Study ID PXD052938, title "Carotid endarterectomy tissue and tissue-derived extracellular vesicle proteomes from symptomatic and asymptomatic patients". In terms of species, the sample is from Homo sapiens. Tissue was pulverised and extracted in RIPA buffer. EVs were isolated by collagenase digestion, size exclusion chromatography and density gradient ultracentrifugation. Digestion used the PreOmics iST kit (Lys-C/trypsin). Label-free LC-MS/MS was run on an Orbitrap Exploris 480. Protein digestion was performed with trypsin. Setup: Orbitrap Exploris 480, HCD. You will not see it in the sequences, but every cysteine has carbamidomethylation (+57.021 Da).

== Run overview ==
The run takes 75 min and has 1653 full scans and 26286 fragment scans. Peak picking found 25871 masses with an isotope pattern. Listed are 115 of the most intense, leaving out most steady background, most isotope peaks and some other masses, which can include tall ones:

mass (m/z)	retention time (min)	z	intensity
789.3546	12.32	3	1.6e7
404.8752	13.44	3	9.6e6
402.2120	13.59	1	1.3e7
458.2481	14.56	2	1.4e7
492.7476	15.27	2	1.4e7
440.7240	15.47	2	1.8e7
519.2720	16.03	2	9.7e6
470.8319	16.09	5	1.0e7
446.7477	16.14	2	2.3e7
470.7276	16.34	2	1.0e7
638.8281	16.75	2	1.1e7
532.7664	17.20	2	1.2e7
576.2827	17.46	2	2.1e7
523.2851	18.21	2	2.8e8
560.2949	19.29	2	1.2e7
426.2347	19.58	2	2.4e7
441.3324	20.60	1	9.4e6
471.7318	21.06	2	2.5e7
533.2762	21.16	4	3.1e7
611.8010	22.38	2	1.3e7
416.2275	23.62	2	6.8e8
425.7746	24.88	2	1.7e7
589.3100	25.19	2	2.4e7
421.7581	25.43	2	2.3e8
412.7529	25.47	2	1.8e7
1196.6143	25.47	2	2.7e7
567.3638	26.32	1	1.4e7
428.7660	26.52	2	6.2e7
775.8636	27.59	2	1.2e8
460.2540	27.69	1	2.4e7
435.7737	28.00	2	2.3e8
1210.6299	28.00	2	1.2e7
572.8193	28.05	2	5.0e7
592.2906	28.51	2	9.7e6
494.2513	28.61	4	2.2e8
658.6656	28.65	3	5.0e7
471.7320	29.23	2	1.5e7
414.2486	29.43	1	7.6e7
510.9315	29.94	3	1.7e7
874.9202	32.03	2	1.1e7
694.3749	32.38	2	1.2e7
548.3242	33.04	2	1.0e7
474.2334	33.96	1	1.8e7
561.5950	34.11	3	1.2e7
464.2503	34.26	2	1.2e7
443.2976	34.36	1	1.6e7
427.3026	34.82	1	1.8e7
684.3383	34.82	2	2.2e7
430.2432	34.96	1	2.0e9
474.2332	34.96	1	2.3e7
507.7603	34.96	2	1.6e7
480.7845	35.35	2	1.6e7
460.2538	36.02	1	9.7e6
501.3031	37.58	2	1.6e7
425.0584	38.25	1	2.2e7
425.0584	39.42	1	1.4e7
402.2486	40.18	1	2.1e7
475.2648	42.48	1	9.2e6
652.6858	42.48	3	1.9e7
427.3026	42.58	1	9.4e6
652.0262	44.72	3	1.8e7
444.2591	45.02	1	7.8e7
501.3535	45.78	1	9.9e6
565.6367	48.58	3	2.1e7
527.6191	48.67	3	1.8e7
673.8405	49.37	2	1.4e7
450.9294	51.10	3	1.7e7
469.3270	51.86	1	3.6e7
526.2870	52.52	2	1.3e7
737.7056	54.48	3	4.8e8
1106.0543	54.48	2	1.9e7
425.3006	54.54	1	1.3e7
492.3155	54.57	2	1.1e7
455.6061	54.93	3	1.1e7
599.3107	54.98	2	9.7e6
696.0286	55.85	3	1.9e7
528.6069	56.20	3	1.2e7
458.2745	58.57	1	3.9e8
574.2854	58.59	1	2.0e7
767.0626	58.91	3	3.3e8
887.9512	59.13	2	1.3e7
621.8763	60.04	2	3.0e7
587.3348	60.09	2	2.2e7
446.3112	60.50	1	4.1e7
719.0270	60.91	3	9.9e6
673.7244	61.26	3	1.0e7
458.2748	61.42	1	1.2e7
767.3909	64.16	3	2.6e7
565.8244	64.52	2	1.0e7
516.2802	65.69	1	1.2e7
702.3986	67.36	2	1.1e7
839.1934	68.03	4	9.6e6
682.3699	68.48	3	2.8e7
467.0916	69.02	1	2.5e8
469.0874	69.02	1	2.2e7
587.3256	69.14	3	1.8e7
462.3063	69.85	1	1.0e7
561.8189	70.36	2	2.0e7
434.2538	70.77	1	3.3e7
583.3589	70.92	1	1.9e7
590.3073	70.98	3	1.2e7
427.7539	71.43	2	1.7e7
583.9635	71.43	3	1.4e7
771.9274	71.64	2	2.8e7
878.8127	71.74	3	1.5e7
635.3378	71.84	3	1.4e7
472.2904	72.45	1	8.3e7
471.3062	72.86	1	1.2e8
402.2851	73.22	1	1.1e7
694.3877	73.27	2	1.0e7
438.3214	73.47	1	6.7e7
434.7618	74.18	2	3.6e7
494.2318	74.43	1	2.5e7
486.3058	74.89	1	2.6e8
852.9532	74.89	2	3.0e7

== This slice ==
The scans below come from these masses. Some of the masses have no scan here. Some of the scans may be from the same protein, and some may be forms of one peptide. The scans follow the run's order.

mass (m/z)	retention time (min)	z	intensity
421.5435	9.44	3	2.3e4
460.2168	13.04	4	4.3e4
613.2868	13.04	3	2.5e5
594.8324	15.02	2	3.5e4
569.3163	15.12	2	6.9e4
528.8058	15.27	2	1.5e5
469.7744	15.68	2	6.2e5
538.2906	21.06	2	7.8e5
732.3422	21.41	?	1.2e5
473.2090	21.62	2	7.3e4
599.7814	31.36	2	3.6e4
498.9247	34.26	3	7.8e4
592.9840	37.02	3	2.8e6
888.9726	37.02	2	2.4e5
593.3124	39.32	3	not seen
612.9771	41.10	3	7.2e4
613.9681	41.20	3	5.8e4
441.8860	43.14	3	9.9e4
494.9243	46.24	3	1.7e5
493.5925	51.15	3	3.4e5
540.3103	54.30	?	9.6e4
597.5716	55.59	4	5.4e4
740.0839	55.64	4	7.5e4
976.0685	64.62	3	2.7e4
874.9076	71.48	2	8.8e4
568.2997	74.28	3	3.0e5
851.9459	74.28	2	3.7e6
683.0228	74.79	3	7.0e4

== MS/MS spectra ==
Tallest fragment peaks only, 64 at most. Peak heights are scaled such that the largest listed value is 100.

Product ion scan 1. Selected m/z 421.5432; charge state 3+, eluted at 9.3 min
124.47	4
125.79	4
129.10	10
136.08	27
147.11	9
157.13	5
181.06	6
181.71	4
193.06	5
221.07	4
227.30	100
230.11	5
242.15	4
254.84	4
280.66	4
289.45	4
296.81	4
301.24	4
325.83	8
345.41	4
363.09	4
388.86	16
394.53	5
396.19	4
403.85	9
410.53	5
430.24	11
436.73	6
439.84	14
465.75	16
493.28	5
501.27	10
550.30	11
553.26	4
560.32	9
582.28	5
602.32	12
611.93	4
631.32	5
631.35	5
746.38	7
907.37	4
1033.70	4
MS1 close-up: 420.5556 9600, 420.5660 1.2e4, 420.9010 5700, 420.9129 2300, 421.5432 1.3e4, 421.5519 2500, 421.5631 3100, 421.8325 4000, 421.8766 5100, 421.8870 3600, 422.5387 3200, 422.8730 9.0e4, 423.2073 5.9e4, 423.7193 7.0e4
What it could be:
* NM(+15.99)AALDAADRAK (0.99)
Protein: CDP-diacylglycerol--inositol 3-phosphatidyltransferase (CDIPT, O14735)
Fragment assignments: y1-H2O 129.10, y1 147.11, y5++ 280.66, y8++ 430.24, y9++ 465.75, y10++ 501.27, y5 560.32, y6 631.35, y7 746.38

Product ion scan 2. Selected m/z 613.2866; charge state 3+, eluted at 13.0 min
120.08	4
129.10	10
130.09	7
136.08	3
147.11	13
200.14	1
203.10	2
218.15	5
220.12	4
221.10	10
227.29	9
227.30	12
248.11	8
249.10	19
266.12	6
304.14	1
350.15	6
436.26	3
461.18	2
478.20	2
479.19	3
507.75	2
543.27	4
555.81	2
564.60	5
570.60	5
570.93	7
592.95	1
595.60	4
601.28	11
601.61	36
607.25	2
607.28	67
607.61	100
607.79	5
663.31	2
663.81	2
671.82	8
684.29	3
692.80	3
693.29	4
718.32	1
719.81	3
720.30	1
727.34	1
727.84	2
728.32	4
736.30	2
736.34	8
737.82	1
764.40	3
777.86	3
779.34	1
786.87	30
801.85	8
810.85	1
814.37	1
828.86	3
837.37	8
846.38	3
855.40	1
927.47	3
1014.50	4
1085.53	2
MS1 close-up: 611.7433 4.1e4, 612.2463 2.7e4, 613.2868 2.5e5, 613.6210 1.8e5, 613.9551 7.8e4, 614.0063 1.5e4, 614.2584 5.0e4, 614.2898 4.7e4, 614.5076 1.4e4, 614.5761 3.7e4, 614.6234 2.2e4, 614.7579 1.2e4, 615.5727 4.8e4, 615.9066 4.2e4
What it could be:
* QHTEQEASYGRDAFAK (0.99)
Protein: Unconventional myosin-Id (MYO1D, O94832)
Fragment assignments: imm F 120.08, y1-H2O 129.10, y1-NH3 130.09, imm Y 136.08, y1 147.11, y2-H2O 200.14, y2 218.15, b2-H2O 248.11, b2-NH3 249.10, b2 266.12, b3-NH3 350.15, y4 436.26, b4-H2O 478.20, b4-NH3 479.19, y9++ 507.75, y10++ 543.27, y15+++ 570.60, y15+++ isotope 570.93, b5-NH3 607.25, prec-H2O+++ 607.28, prec-NH3+++ 607.61, y11++ 607.79, y12-NH3++ 663.31, y12-NH3++ isotope 663.81, y12++ 671.82, b12-H2O++ 692.80, b12-NH3++ 693.29, y13-H2O++ 727.34, y13-H2O++ isotope 727.84, b13-H2O++ 728.32, y13++ 736.34, y7 764.40, y14-H2O++ 777.86, y14++ 786.87, b14-H2O++ 801.85, b14++ 810.85, b15-H2O++ 837.37, b15++ 846.38, y15++ 855.40, y8 927.47, y9 1014.50, y10 1085.53

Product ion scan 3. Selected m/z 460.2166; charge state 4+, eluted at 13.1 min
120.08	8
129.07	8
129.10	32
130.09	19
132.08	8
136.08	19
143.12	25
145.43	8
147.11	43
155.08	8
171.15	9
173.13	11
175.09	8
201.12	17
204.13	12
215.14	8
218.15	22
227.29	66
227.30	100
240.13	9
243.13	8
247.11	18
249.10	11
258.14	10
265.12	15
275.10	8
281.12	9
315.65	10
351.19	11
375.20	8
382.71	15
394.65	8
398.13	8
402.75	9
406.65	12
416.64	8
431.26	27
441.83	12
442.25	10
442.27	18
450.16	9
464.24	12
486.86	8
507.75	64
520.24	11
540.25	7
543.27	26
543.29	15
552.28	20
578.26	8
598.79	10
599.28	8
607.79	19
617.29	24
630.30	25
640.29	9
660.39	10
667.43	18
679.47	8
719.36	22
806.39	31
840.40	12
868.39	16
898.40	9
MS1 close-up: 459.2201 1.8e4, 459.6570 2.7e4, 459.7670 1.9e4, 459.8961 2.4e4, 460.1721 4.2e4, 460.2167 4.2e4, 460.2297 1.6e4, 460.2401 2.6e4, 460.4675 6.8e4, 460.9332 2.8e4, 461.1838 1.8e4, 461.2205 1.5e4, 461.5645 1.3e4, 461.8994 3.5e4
Same neutral mass as scan 2, at another charge and at about the same time. The peaks in common include scan 2's y1, y2, y9++, y10++ and y11++.
What it could be:
* QHTEQEASYGRDAFAK (0.90)
Protein: Unconventional myosin-Id (MYO1D, O94832)
Fragment assignments: imm F 120.08, y1-H2O 129.10, y1-NH3 130.09, imm Y 136.08, y1 147.11, b3-H2O++ 175.09, y2-NH3 201.12, y2 218.15, b2-NH3 249.10, y7++ 382.71, y8++ 464.24, y9++ 507.75, y10++ 543.27, y11-H2O++ 598.79, y11-NH3++ 599.28, y11++ 607.79

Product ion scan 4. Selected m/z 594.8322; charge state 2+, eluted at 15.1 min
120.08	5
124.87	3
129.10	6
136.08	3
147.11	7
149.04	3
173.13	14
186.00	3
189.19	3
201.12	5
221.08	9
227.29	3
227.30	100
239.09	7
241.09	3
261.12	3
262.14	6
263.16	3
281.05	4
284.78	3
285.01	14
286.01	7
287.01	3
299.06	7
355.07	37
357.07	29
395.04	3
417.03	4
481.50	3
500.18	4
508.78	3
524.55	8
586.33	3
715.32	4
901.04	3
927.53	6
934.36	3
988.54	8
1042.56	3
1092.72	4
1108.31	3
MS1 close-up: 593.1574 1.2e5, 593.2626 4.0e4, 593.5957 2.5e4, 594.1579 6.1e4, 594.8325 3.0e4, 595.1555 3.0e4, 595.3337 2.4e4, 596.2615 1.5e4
What it could be:
* TVATGRDIIDK (0.90)
Protein: Unconventional myosin-Id (MYO1D, O94832)
Fragment assignments: y1-H2O 129.10, y1 147.11, a2 173.13, b2 201.12, y2 262.14, b6 586.33, b9 927.53, y9 988.54, b10 1042.56

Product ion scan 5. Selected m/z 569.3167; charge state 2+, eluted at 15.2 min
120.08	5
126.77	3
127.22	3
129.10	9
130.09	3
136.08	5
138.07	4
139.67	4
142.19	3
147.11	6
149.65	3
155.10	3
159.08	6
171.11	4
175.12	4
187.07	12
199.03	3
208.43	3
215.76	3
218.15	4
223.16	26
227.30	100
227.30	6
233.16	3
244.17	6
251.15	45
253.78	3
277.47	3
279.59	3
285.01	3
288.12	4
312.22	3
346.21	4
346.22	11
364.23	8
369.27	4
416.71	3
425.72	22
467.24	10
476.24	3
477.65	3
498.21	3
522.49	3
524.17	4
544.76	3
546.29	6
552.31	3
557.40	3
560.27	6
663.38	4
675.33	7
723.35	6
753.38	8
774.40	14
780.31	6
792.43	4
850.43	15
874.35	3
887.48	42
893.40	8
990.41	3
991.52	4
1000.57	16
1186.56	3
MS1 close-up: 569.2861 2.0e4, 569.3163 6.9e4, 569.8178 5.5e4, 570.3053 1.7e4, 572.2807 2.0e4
What it could be:
* HLLVEAEQAK (0.99)
Protein: Hyaluronan and proteoglycan link protein 1 (HAPLN1, P10915)
Fragment assignments: y1-H2O 129.10, y1-NH3 130.09, y1 147.11, y2 218.15, a2 223.16, b2 251.15, y3 346.21, b3-H2O 346.22, b3 364.23, y5 546.29, b6 663.38, y6 675.33, y7 774.40, b7 792.43, y8 887.48, b9 991.52, y9 1000.57

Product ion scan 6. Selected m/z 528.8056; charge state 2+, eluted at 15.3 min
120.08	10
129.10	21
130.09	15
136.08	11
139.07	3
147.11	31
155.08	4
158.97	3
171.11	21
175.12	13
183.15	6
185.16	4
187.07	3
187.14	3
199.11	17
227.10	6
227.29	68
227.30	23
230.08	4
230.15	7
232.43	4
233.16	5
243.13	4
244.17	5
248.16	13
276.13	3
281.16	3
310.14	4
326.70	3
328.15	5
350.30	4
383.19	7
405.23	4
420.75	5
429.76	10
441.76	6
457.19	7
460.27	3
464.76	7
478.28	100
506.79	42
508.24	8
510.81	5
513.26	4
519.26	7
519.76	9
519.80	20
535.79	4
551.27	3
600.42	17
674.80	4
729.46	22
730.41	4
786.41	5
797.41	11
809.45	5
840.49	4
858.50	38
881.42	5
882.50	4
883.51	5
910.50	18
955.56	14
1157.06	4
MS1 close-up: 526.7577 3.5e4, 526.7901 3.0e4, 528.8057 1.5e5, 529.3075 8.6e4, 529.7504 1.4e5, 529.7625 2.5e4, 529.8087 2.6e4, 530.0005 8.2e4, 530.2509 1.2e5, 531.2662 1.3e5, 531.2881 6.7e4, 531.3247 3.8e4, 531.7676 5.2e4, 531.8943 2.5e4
What it could be:
* TPEELRAIK (0.99)
Protein: Annexin A5 (ANXA5, P08758)
Fragment assignments: y1-H2O 129.10, y1-NH3 130.09, y1 147.11, a2 171.11, b2 199.11, int. PE 227.10, int. EL 243.13, b3-H2O 310.14, b3 328.15, y7-H2O++ 420.75, y7++ 429.76, b4 457.19, y8++ 478.28, prec-H2O++ 519.80, y5 600.42, y6 729.46, b7 797.41, y7-H2O 840.49, y7 858.50, a8 882.50, b8 910.50, y8 955.56

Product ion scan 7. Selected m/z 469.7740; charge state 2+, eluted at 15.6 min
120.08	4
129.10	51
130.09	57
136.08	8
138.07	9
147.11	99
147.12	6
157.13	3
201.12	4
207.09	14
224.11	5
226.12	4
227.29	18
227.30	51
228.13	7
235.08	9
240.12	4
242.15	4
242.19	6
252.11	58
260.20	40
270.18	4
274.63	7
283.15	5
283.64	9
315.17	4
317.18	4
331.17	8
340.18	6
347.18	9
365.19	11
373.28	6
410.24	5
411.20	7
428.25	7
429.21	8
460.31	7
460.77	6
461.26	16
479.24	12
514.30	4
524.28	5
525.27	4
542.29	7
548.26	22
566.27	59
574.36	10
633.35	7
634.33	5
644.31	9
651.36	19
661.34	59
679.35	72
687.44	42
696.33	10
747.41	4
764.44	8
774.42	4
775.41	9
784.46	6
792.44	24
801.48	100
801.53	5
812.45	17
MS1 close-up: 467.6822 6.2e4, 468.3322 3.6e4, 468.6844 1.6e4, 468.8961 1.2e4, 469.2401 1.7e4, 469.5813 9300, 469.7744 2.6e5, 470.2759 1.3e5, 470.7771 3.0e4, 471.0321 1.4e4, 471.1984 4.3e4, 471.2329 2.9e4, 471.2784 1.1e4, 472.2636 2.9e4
What it could be:
* HNLNSLIK (0.99)
Protein: HLA class II histocompatibility antigen, DQ alpha 1 chain (HLA-DQA1, P01909)
Fragment assignments: y1-H2O 129.10, y1-NH3 130.09, y1 147.11, int. SL 201.12, a2 224.11, int. NL 228.13, b2-NH3 235.08, b4++ 240.12, y2-H2O 242.19, b2 252.11, y2 260.20, b5-H2O++ 274.63, b5++ 283.64, int. LNS 315.17, b6-H2O++ 331.17, b6++ 340.18, b3-H2O 347.18, b3 365.19, y3 373.28, int. LNSL 428.25, int. NLNS 429.21, y4 460.31, prec-H2O++ 460.77, prec-NH3++ 461.26, b4 479.24, b5-H2O 548.26, b5 566.27, y5 574.36, a6 651.36, b6-H2O 661.34, b6 679.35, y6 687.44, a7 764.44, b7-H2O 774.42, b7-NH3 775.41, y7-NH3 784.46, b7 792.44, y7 801.48

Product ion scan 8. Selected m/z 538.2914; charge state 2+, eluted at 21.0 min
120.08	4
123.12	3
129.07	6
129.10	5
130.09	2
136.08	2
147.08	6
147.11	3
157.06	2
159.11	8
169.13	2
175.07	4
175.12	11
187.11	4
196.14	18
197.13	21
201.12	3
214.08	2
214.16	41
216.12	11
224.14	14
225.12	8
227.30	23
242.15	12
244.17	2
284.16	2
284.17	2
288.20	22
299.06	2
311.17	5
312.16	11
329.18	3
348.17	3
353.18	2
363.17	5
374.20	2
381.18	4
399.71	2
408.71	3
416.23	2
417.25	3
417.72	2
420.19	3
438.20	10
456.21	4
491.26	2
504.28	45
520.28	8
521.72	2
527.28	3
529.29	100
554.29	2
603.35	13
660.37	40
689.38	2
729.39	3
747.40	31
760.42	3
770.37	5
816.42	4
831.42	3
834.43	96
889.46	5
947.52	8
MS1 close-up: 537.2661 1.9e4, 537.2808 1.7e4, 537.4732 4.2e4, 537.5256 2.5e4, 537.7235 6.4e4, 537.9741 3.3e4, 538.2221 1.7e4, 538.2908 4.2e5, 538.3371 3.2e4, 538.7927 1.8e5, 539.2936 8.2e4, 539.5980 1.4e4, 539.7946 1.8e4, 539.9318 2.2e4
What it could be:
* QLSSGVSEIR (0.99)
Protein: Heat shock protein beta-1 (HSPB1, P04792)
Fragment assignments: int. SS-CO 147.08, int. SS-H2O 157.06, int. VS-CO 159.11, int. SS 175.07, y1 175.12, int. VS 187.11, int. LS 201.12, a2 214.16, b2-H2O 224.14, b2-NH3 225.12, b2 242.15, y2 288.20, b3-H2O 311.17, b3-NH3 312.16, b3 329.18, y7++ 374.20, y8-H2O++ 408.71, y3 417.25, y8++ 417.72, b5-NH3 456.21, y4 504.28, prec-H2O++ 529.29, b6-H2O 554.29, y5 603.35, y6 660.37, y7-H2O 729.39, y7 747.40, b8-H2O 770.37, y8-H2O 816.42, y8 834.43, y9 947.52

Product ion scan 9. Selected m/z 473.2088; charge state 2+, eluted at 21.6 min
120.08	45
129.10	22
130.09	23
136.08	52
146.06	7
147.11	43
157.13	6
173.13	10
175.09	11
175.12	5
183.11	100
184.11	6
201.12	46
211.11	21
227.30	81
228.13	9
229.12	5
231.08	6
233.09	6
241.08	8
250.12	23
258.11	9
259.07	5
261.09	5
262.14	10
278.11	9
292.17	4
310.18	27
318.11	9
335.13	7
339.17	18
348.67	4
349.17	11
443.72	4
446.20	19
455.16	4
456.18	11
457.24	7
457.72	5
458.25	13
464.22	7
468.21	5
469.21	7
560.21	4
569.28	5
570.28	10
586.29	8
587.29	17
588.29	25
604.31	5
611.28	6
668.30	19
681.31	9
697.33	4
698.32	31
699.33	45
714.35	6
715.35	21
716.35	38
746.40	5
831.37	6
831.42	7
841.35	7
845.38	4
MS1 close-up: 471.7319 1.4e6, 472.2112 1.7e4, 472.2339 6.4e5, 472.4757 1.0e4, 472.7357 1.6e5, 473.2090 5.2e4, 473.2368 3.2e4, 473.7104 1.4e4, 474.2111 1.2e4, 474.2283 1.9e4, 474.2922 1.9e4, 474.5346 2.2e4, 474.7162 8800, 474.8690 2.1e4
What it could be:
* NYGFW(+15.99)DK (0.90)
Protein: Hyaluronan and proteoglycan link protein 1 (HAPLN1, P10915)
Fragment assignments: imm F 120.08, y1-H2O 129.10, y1-NH3 130.09, imm Y 136.08, y1 147.11, a2 250.12, b2-NH3 261.09, y2 262.14, b2 278.11, b3-NH3 318.11, b3 335.13, y3-H2O 446.20, y3 464.22, y4 611.28, y5 668.30, y6 831.37

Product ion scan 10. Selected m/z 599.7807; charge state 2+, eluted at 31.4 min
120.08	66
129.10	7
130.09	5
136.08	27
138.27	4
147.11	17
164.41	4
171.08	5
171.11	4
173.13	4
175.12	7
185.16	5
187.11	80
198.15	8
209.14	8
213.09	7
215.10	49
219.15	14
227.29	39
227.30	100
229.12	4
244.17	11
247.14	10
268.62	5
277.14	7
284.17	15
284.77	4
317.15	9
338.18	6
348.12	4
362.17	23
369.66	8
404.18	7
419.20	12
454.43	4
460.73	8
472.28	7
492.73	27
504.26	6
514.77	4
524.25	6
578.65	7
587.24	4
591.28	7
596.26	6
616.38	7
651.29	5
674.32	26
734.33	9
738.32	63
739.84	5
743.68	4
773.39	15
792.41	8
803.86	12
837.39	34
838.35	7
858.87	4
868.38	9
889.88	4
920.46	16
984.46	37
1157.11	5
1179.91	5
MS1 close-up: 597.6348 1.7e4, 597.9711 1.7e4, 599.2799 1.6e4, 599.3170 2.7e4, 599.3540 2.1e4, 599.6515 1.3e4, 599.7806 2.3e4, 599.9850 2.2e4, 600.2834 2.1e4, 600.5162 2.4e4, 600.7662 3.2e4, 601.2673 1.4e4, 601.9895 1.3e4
What it could be:
* DVFVSM(+15.99)GYHK (0.99)
Protein: Hyaluronan and proteoglycan link protein 1 (HAPLN1, P10915)
Fragment assignments: imm F 120.08, y1-H2O 129.10, y1-NH3 130.09, imm Y 136.08, y1 147.11, a2 187.11, b2 215.10, int. VF-CO 219.15, int. VF 247.14, y2 284.17, b3 362.17, y6++ 369.66, y7++ 419.20, y8-CH4SO++ 460.73, y8++ 492.73, y4 504.26, y5 651.29, y6-CH4SO 674.32, y6 738.32, y7-CH4SO 773.39, y7 837.39, y8-CH4SO 920.46, y8 984.46

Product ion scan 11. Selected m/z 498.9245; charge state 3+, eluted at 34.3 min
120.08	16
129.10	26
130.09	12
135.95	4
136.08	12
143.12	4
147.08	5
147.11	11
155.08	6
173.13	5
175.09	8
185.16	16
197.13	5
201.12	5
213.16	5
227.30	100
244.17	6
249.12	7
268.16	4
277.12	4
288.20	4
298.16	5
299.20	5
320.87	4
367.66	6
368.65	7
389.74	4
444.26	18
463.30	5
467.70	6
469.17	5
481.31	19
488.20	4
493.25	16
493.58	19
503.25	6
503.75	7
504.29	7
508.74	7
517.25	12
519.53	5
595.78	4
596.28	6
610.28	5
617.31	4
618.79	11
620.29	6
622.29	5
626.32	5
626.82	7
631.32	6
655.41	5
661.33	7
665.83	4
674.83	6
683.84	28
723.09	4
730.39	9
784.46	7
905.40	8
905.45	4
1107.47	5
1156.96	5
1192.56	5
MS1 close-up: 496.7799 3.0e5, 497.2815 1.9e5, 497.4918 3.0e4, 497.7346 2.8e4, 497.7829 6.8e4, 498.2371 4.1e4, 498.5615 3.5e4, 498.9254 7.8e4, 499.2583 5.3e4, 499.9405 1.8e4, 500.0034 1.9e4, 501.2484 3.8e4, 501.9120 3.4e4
What it could be:
* KDEDLFREW(+15.99)LK (0.70)
* another sequence or form (0.30)
Protein: Barrier-to-autointegration factor (BANF1, O75531), if the peptide is right
Fragment assignments: imm F 120.08, y1-H2O 129.10, y1-NH3 130.09, y1 147.11, y3-H2O 444.26, b4 488.20, prec-NH3+++ 493.25, prec-NH3+++ isotope 493.58, y7++ 504.29, b8-NH3++ 508.74, b8++ 517.25, y9-H2O++ 617.31, y9++ 626.32, y9++ isotope 626.82, b10-H2O++ 665.83, b10++ 674.83, y10++ 683.84, y5-NH3 730.39

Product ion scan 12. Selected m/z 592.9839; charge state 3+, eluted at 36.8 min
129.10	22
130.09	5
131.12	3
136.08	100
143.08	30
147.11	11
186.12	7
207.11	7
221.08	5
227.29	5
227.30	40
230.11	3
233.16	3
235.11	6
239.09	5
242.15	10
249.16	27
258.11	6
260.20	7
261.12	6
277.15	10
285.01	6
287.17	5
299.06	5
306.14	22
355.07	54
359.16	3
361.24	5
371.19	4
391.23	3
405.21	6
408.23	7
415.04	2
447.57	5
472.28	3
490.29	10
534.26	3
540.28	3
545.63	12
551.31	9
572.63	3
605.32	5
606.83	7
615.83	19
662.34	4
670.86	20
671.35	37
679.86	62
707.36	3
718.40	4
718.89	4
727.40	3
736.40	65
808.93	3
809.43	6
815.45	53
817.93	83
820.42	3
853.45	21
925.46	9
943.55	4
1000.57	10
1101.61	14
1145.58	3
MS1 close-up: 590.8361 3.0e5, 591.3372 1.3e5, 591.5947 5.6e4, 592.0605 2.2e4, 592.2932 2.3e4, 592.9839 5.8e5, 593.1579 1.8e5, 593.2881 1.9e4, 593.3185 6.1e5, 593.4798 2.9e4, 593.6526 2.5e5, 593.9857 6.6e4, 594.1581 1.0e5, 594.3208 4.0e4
What it could be:
* AAYLQETGKPLDETLK (0.99)
Protein: Annexin A1 (ANXA1, P04083)
Fragment assignments: y1-H2O 129.10, y1-NH3 130.09, imm Y 136.08, b2 143.08, y1 147.11, int. GK 186.12, int. AY-CO 207.11, int. QE-CO 230.11, int. AY 235.11, int. LQ 242.15, int. YL-CO 249.16, int. QE 258.11, y2 260.20, int. YL 277.15, int. TGK 287.17, b3 306.14, int. QET 359.16, y3 361.24, int. LQE 371.19, int. YLQ 405.21, y7++ 408.23, y8++ 472.28, y4 490.29, int. YLQE 534.26, y14+++ 545.63, y10++ 551.31, y5 605.32, y11-H2O++ 606.83, y11++ 615.83, y12-H2O++ 670.86, y12-NH3++ 671.35, y12++ 679.86, y6 718.40, y13-H2O++ 727.40, y13++ 736.40, y14-H2O++ 808.93, y14-NH3++ 809.43, y7 815.45, y14++ 817.93, y15++ 853.45, y8 943.55, y9 1000.57, y10 1101.61

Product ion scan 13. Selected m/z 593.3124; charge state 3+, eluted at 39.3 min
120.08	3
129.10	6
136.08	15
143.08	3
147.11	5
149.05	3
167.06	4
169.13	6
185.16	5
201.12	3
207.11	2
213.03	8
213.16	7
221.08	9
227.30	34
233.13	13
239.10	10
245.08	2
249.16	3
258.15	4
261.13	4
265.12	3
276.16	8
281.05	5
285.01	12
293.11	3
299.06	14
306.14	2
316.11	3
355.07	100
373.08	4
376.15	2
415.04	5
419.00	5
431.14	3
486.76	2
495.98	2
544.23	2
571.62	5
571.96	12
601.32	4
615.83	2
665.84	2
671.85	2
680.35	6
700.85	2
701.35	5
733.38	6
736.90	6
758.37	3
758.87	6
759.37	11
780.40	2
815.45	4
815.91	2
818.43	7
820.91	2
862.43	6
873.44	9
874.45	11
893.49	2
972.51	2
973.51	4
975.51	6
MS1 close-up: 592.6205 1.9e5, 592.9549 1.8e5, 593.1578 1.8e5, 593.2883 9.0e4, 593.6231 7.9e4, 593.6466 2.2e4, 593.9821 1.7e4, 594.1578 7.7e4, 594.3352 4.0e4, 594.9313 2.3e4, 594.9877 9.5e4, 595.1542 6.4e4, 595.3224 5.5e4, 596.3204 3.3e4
Relative to scan 12, this peptide measures about 0.99 Da heavier. Recurring here: scan 12's b2, b3, y1, y7 and y11++. Moved by the same mass, divided by the ion's charge: that scan's y12++ to 680.35, y13++ to 736.90, y14++ to 818.43.
What it could be:
* AAYLQ(+0.98)ETGKPLDETLK (0.80)
* another sequence or form (0.20)
Protein: Annexin A1 (ANXA1, P04083), if the peptide is right
Fragment assignments: y1-H2O 129.10, imm Y 136.08, b2 143.08, y1 147.11, b3 306.14, y11++ 615.83, y12++ 680.35, y13++ 736.90, y7 815.45, y14++ 818.43

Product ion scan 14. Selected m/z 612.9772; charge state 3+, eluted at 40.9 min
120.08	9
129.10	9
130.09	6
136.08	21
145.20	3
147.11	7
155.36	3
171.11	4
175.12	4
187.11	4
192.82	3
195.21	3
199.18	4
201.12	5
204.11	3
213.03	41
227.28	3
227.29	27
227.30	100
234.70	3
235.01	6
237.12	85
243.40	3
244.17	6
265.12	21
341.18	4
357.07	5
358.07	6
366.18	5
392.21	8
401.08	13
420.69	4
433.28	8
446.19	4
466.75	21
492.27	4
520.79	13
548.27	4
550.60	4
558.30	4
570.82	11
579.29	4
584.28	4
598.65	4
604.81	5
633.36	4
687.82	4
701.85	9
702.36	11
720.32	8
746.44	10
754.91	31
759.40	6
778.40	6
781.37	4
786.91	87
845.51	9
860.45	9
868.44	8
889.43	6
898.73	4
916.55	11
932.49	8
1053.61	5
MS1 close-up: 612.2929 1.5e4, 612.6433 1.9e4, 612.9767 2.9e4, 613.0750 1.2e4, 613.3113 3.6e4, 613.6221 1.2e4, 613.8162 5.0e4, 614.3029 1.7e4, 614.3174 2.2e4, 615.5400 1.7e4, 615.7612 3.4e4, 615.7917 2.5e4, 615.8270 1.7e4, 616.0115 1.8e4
What it could be:
* TYGLM(+15.99)DSHAVLQISSAK (0.99)
Protein: Basement membrane-specific heparan sulfate proteoglycan core protein (HSPG2, P98160)
Fragment assignments: y1-H2O 129.10, y1-NH3 130.09, imm Y 136.08, y1 147.11, int. GL 171.11, y2-NH3 201.12, a2 237.12, b2 265.12, y4 392.21, y11++ 570.82, y16+++ 579.29, y6 633.36, y13++ 701.85, y13++ isotope 702.36, b7-CH4SO 720.32, y7 746.44, y15-CH4SO++ 754.91, y15++ 786.91, y8 845.51, y16++ 868.44, y9 916.55, y10 1053.61

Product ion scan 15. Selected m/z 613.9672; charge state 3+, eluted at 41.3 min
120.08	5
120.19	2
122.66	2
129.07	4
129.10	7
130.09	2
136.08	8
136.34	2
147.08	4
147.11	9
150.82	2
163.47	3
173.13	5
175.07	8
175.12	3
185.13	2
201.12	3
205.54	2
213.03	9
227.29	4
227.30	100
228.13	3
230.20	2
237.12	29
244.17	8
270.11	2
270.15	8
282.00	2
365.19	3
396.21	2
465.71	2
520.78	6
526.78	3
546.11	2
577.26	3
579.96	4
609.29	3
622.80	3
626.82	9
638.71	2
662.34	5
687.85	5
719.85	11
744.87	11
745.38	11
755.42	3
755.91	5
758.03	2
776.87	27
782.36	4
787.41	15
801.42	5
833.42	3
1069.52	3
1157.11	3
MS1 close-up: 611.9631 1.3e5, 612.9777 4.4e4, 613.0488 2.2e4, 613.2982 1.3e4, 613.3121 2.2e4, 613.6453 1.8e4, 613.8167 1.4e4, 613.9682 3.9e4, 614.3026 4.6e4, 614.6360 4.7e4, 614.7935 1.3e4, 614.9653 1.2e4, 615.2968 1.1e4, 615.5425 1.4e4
What it could be:
* SSINDAAEFRVVADAM(+15.99)K (0.99)
Protein: Unconventional myosin-Id (MYO1D, O94832)
Fragment assignments: imm F 120.08, y1-H2O 129.10, y1-NH3 130.09, a2 147.08, y1 147.11, b2 175.07, b3-H2O 270.15, y3 365.19, y9++ 526.78, y11++ 626.82, y12++ 662.34, y13-CH4SO++ 687.85, y13++ 719.85, y14-CH4SO++ 744.87, y14-CH4SO++ isotope 745.38, y14++ 776.87, y15-CH4SO++ 801.42, y15++ 833.42

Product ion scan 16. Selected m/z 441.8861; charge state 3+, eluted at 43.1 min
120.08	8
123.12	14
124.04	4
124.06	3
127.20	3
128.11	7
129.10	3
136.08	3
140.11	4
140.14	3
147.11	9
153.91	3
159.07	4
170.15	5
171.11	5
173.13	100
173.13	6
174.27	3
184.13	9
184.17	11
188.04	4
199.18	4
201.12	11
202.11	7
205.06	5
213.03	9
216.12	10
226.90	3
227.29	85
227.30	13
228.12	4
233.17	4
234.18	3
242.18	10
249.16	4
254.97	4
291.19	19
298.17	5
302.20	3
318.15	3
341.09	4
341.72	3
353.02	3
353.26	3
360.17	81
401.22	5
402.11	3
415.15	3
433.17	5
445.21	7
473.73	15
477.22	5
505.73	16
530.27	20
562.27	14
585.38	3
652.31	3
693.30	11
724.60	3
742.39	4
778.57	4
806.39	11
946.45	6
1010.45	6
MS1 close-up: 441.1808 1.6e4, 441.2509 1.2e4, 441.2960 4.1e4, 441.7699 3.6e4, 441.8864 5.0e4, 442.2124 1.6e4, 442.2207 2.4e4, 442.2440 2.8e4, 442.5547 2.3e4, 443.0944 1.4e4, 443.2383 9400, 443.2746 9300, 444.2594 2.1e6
What it could be:
* SIIGM(+15.99)IDM(+15.99)FHK (0.99)
Protein: Protein S100-A7 (S100A7, P31151) (or a close relative)
Fragment assignments: imm F 120.08, y1-H2O 129.10, y1 147.11, a2 173.13, b2 201.12, y3++ 216.12, int. IGM(+15.99) 318.15, int. GM(+15.99)ID 433.17, y7-CH4SO++ 445.21, y8-CH4SO++ 473.73, y7++ 477.22, y8++ 505.73, y9-CH4SO++ 530.27, y9++ 562.27, y5 693.30, y6-CH4SO 742.39, y6 806.39, y8-CH4SO 946.45, y8 1010.45

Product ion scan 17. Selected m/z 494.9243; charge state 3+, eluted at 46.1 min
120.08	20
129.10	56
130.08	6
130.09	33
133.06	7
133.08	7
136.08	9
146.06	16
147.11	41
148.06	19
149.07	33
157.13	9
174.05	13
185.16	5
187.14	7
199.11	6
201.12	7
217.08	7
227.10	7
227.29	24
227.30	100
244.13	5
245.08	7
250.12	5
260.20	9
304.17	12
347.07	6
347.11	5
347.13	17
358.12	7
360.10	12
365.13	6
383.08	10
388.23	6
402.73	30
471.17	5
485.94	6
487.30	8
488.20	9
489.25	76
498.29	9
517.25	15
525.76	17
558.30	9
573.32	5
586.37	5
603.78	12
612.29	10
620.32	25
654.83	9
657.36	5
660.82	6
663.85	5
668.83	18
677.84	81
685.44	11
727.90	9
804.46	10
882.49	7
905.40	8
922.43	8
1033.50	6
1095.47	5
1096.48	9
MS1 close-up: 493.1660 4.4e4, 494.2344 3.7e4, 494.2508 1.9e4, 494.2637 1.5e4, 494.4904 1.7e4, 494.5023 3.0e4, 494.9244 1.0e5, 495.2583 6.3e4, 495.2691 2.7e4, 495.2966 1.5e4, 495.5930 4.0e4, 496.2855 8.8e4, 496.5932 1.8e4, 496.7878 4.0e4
What it could be:
* KDEDLFREW(+3.99)LK (0.90)
Protein: Barrier-to-autointegration factor (BANF1, O75531)
Fragment assignments: imm F 120.08, y1-H2O 129.10, y1-NH3 130.09, y1 147.11, b2-NH3 227.10, b2 244.13, y2 260.20, int. DED 360.10, b4-NH3 471.17, b4 488.20, prec-NH3+++ 489.25, y7++ 498.29, b8++ 517.25, b9-NH3++ 603.78, b9++ 612.29, y9++ 620.32, b10++ 668.83, y10++ 677.84, y6 882.49, b8 1033.50

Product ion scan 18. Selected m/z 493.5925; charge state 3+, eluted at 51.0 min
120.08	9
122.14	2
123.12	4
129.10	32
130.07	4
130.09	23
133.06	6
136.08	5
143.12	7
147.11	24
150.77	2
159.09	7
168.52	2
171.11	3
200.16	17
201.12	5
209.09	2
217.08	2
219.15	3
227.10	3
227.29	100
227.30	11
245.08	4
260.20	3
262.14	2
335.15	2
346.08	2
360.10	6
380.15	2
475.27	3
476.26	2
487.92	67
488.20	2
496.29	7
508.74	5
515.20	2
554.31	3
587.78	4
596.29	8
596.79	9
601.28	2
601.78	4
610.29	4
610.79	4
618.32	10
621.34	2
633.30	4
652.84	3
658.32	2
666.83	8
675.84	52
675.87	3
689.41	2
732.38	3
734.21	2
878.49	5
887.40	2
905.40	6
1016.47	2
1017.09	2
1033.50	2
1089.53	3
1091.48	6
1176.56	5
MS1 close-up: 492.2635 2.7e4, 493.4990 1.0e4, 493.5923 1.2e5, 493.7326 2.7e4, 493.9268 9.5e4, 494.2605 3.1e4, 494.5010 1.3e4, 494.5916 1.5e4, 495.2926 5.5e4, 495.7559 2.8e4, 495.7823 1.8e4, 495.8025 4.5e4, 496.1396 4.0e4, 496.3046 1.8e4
Relative to scan 17, this peptide measures about 4.00 Da lighter. Recurring here: scan 17's b4, b8, y1 and y2. Moved by the same mass, divided by the ion's charge: scan 17's b9++ to 610.29, b10++ to 666.83, y6 to 878.49, y7++ to 496.29, y9++ to 618.32.
What it could be:
* KDEDLFREWLK (0.99)
Protein: Barrier-to-autointegration factor (BANF1, O75531)
Fragment assignments: imm F 120.08, y1-H2O 129.10, y1-NH3 130.09, y1 147.11, imm W 159.09, int. DE-CO 217.08, b2-NH3 227.10, int. DE 245.08, y2 260.20, int. DED 360.10, prec-NH3+++ 487.92, b4 488.20, y7++ 496.29, b8-NH3++ 508.74, b5 601.28, b9-NH3++ 601.78, b9++ 610.29, b9++ isotope 610.79, y9++ 618.32, b10-NH3++ 658.32, b10++ 666.83, y10++ 675.84, y6 878.49, b8-NH3 1016.47, b8 1033.50

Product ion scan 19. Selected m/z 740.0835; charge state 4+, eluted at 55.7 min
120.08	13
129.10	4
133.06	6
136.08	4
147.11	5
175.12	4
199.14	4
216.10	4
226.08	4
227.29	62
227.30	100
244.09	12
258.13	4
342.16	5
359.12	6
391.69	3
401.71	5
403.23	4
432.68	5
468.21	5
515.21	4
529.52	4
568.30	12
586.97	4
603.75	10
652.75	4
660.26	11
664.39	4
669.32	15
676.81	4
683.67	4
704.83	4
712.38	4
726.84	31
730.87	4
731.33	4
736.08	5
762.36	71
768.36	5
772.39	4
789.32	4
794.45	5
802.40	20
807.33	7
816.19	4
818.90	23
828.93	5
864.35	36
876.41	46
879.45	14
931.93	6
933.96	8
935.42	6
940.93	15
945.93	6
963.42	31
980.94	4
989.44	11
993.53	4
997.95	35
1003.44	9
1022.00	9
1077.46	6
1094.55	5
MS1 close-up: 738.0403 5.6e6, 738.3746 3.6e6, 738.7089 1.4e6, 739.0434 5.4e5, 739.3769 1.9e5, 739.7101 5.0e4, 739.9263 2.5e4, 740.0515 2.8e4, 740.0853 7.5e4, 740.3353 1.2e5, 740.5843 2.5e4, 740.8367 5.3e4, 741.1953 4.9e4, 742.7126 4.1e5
What it could be:
* GDRSEDFGVNEDLADSDARALYEAGER (0.90)
Protein: Annexin A1 (ANXA1, P04083)
Fragment assignments: imm F 120.08, imm Y 136.08, y1 175.12, int. NE-CO 216.10, int. NE-H2O 226.08, int. NE 244.09, int. NED 359.12, b8++ 432.68, y10++ 568.30, b11++ 603.75, b12-NH3++ 652.75, b6 660.26, y12++ 669.32, y13++ 726.84, y14++ 762.36, b7-H2O 789.32, b7 807.33, y15++ 818.90, b8 864.35, y16++ 876.41, y17-H2O++ 931.93, a9 935.42, y17++ 940.93, b9 963.42, y18-NH3++ 989.44, y18++ 997.95, b10 1077.46

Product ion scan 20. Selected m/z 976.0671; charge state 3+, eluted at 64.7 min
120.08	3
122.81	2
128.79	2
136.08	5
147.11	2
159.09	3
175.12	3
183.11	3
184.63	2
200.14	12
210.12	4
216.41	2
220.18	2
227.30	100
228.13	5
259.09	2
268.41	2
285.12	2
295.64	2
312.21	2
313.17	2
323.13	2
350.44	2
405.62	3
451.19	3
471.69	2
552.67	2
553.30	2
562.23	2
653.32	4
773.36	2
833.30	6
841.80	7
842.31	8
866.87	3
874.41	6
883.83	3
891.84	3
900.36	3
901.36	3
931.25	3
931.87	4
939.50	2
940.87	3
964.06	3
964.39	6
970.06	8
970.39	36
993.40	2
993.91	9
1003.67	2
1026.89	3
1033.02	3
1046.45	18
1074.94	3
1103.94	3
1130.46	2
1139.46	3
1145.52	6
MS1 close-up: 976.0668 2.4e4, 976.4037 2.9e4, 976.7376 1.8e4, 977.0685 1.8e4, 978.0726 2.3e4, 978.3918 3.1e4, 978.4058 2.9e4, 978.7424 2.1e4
What it could be:
* QVYEEEYGSSLEDDVVGDTSGYYQR plus a calcium ion in place of two protons (+37.947 Da), site not determined (0.40)
* another sequence or form (0.60)
Protein: Annexin A5 (ANXA5, P08758), if the peptide is right
Fragment assignments: imm Y 136.08, y1 175.12, a2 200.14, b2-H2O 210.12, b2 228.13, y6 773.36, y7 874.41, y23+++ 900.36, prec-H2O+++ 970.06, prec-NH3+++ 970.39, y18++ 993.40, y9 1046.45, y19++ 1074.94, y20-H2O++ 1130.46, y20++ 1139.46, y10 1145.52

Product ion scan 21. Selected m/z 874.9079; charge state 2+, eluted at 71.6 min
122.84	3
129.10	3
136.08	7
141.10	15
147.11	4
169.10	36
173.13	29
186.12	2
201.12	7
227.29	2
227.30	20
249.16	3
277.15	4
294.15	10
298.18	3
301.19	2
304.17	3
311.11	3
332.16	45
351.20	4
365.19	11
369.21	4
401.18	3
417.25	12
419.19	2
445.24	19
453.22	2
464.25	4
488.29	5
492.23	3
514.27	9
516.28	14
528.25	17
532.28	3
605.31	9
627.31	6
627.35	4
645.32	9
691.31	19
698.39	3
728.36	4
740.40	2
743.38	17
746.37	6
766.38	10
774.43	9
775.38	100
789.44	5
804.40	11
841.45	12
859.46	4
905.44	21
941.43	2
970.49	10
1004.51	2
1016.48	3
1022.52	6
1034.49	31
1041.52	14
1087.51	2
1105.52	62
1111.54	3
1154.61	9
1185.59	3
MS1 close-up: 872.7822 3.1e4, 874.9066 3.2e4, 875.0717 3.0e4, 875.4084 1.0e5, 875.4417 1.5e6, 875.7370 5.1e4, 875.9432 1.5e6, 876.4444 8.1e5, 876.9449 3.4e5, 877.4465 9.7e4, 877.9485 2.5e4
What it could be: none found

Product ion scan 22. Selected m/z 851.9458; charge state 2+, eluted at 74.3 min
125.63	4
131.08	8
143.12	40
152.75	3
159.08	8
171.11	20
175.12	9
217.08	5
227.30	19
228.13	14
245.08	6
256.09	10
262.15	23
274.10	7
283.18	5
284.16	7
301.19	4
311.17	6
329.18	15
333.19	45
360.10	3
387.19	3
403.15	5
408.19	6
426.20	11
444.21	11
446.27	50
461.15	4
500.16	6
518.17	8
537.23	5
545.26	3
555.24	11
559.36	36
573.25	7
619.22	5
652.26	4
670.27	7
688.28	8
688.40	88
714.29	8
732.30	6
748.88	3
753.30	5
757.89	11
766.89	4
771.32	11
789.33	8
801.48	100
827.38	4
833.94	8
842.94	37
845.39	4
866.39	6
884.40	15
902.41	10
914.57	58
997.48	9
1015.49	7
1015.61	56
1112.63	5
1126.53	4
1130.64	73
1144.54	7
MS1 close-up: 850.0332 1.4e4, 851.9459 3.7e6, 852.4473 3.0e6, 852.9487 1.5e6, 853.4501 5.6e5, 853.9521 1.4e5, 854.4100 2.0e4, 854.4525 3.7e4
What it could be:
* GLGTDEDTLIEILASR (0.99)
Protein: Annexin A1 (ANXA1, P04083)
Fragment assignments: int. GT-CO 131.08, a2 143.12, int. GT 159.08, b2 171.11, y1 175.12, int. TD 217.08, b3 228.13, int. DE 245.08, int. GTD-H2O 256.09, y2 262.15, int. GTD 274.10, a4 301.19, b4-H2O 311.17, b4 329.18, y3 333.19, int. DED 360.10, int. LGTD 387.19, int. GTDE 403.15, b5-H2O 426.20, b5 444.21, y4 446.27, int. TDED 461.15, a6 545.26, b6-H2O 555.24, y5 559.36, b6 573.25, b7-H2O 670.27, b7 688.28, y6 688.40, y14-H2O++ 757.89, y14++ 766.89, b8-H2O 771.32, b8 789.33, y7 801.48, prec-H2O++ 842.94, b9-H2O 884.40, b9 902.41, y8 914.57, b10-H2O 997.48, b10 1015.49, y9 1015.61, y10-H2O 1112.63, b11-H2O 1126.53, y10 1130.64, b11 1144.54

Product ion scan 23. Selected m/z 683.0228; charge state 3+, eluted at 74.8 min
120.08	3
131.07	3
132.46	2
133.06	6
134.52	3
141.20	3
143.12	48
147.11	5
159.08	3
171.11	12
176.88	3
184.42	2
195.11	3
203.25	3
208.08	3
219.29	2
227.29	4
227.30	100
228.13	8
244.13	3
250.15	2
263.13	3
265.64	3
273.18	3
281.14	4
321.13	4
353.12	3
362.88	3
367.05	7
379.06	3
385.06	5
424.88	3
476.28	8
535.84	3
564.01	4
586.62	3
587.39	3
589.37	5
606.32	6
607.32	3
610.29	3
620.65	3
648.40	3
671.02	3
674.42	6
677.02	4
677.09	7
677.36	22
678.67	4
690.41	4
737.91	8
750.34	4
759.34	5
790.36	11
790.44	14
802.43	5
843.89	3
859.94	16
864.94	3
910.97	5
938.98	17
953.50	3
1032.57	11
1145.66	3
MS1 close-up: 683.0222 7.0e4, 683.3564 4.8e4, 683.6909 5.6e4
Against scan 22, the neutral mass is about 344.17 Da heavier. Recurring here: scan 22's b2 and b3. Moved by the same mass: that scan's y2 to 606.32 (y5 here), y3 to 677.36 (y6 here), y4 to 790.44 (y7 here), y6 to 1032.57 (y9 here), y7 to 1145.66 (y10 here).
What it could be:
* GLGTDEDTLIEILASRTN(+0.98)K (0.95)
Protein: Annexin A1 (ANXA1, P04083)
Fragment assignments: a2 143.12, y1 147.11, b2 171.11, b3 228.13, y2-H2O 244.13, y5 606.32, y16+++ 607.32, prec-H2O+++ 677.02, y6 677.36, y13++ 737.91, y7 790.44, y14++ 802.43, y15++ 859.94, y17++ 938.98, y9 1032.57, y10 1145.66

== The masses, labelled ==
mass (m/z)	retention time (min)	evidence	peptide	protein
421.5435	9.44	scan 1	NM(+15.99)AALDAADRAK	CDIPT
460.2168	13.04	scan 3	QHTEQEASYGRDAFAK	MYO1D
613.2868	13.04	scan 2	QHTEQEASYGRDAFAK	MYO1D
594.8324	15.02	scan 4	TVATGRDIIDK	MYO1D
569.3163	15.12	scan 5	HLLVEAEQAK	HAPLN1
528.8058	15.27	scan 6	TPEELRAIK	ANXA5
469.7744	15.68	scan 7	HNLNSLIK	HLA-DQA1
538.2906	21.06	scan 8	QLSSGVSEIR	HSPB1
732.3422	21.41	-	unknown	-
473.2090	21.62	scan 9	NYGFW(+15.99)DK	HAPLN1
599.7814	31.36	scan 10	DVFVSM(+15.99)GYHK	HAPLN1
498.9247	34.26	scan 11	KDEDLFREW(+15.99)LK (uncertain)	BANF1, if the peptide is right
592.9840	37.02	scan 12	AAYLQETGKPLDETLK	ANXA1
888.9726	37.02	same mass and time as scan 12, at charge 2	AAYLQETGKPLDETLK	ANXA1
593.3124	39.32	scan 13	AAYLQ(+0.98)ETGKPLDETLK (uncertain)	ANXA1, if the peptide is right
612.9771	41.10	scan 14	TYGLM(+15.99)DSHAVLQISSAK	HSPG2
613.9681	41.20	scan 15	SSINDAAEFRVVADAM(+15.99)K	MYO1D
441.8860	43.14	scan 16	SIIGM(+15.99)IDM(+15.99)FHK	S100A7 (or a close relative)
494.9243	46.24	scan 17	KDEDLFREW(+3.99)LK	BANF1
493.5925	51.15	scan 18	KDEDLFREWLK	BANF1
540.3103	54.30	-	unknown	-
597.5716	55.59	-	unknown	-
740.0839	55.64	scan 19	GDRSEDFGVNEDLADSDARALYEAGER	ANXA1
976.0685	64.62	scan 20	QVYEEEYGSSLEDDVVGDTSGYYQR, carrying a calcium ion in place of two protons (+37.947 Da) at an undetermined site (only a guess)	ANXA5, if the peptide is right
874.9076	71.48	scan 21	unknown	-
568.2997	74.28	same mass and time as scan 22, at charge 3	GLGTDEDTLIEILASR	ANXA1
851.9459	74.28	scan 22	GLGTDEDTLIEILASR	ANXA1
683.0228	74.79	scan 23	GLGTDEDTLIEILASRTN(+0.98)K	ANXA1

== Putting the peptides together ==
- Scans 2, 3, 4 and 15: 3 peptides of Unconventional myosin-Id (MYO1D, O94832). These scans cover residues 239-255 and 319-345 of its 1006 residues.
- Scans 5, 9 and 10: 3 peptides of Hyaluronan and proteoglycan link protein 1 (HAPLN1, P10915). These scans cover residues 39-48, 93-102 and 237-243 of its 354 residues.
- Scans 12, 19, 22 and 23: 4 peptides of Annexin A1 (ANXA1, P04083). These scans cover residues 82-97, 129-147 and 186-212 of its 346 residues. Scan 13 may belong here too.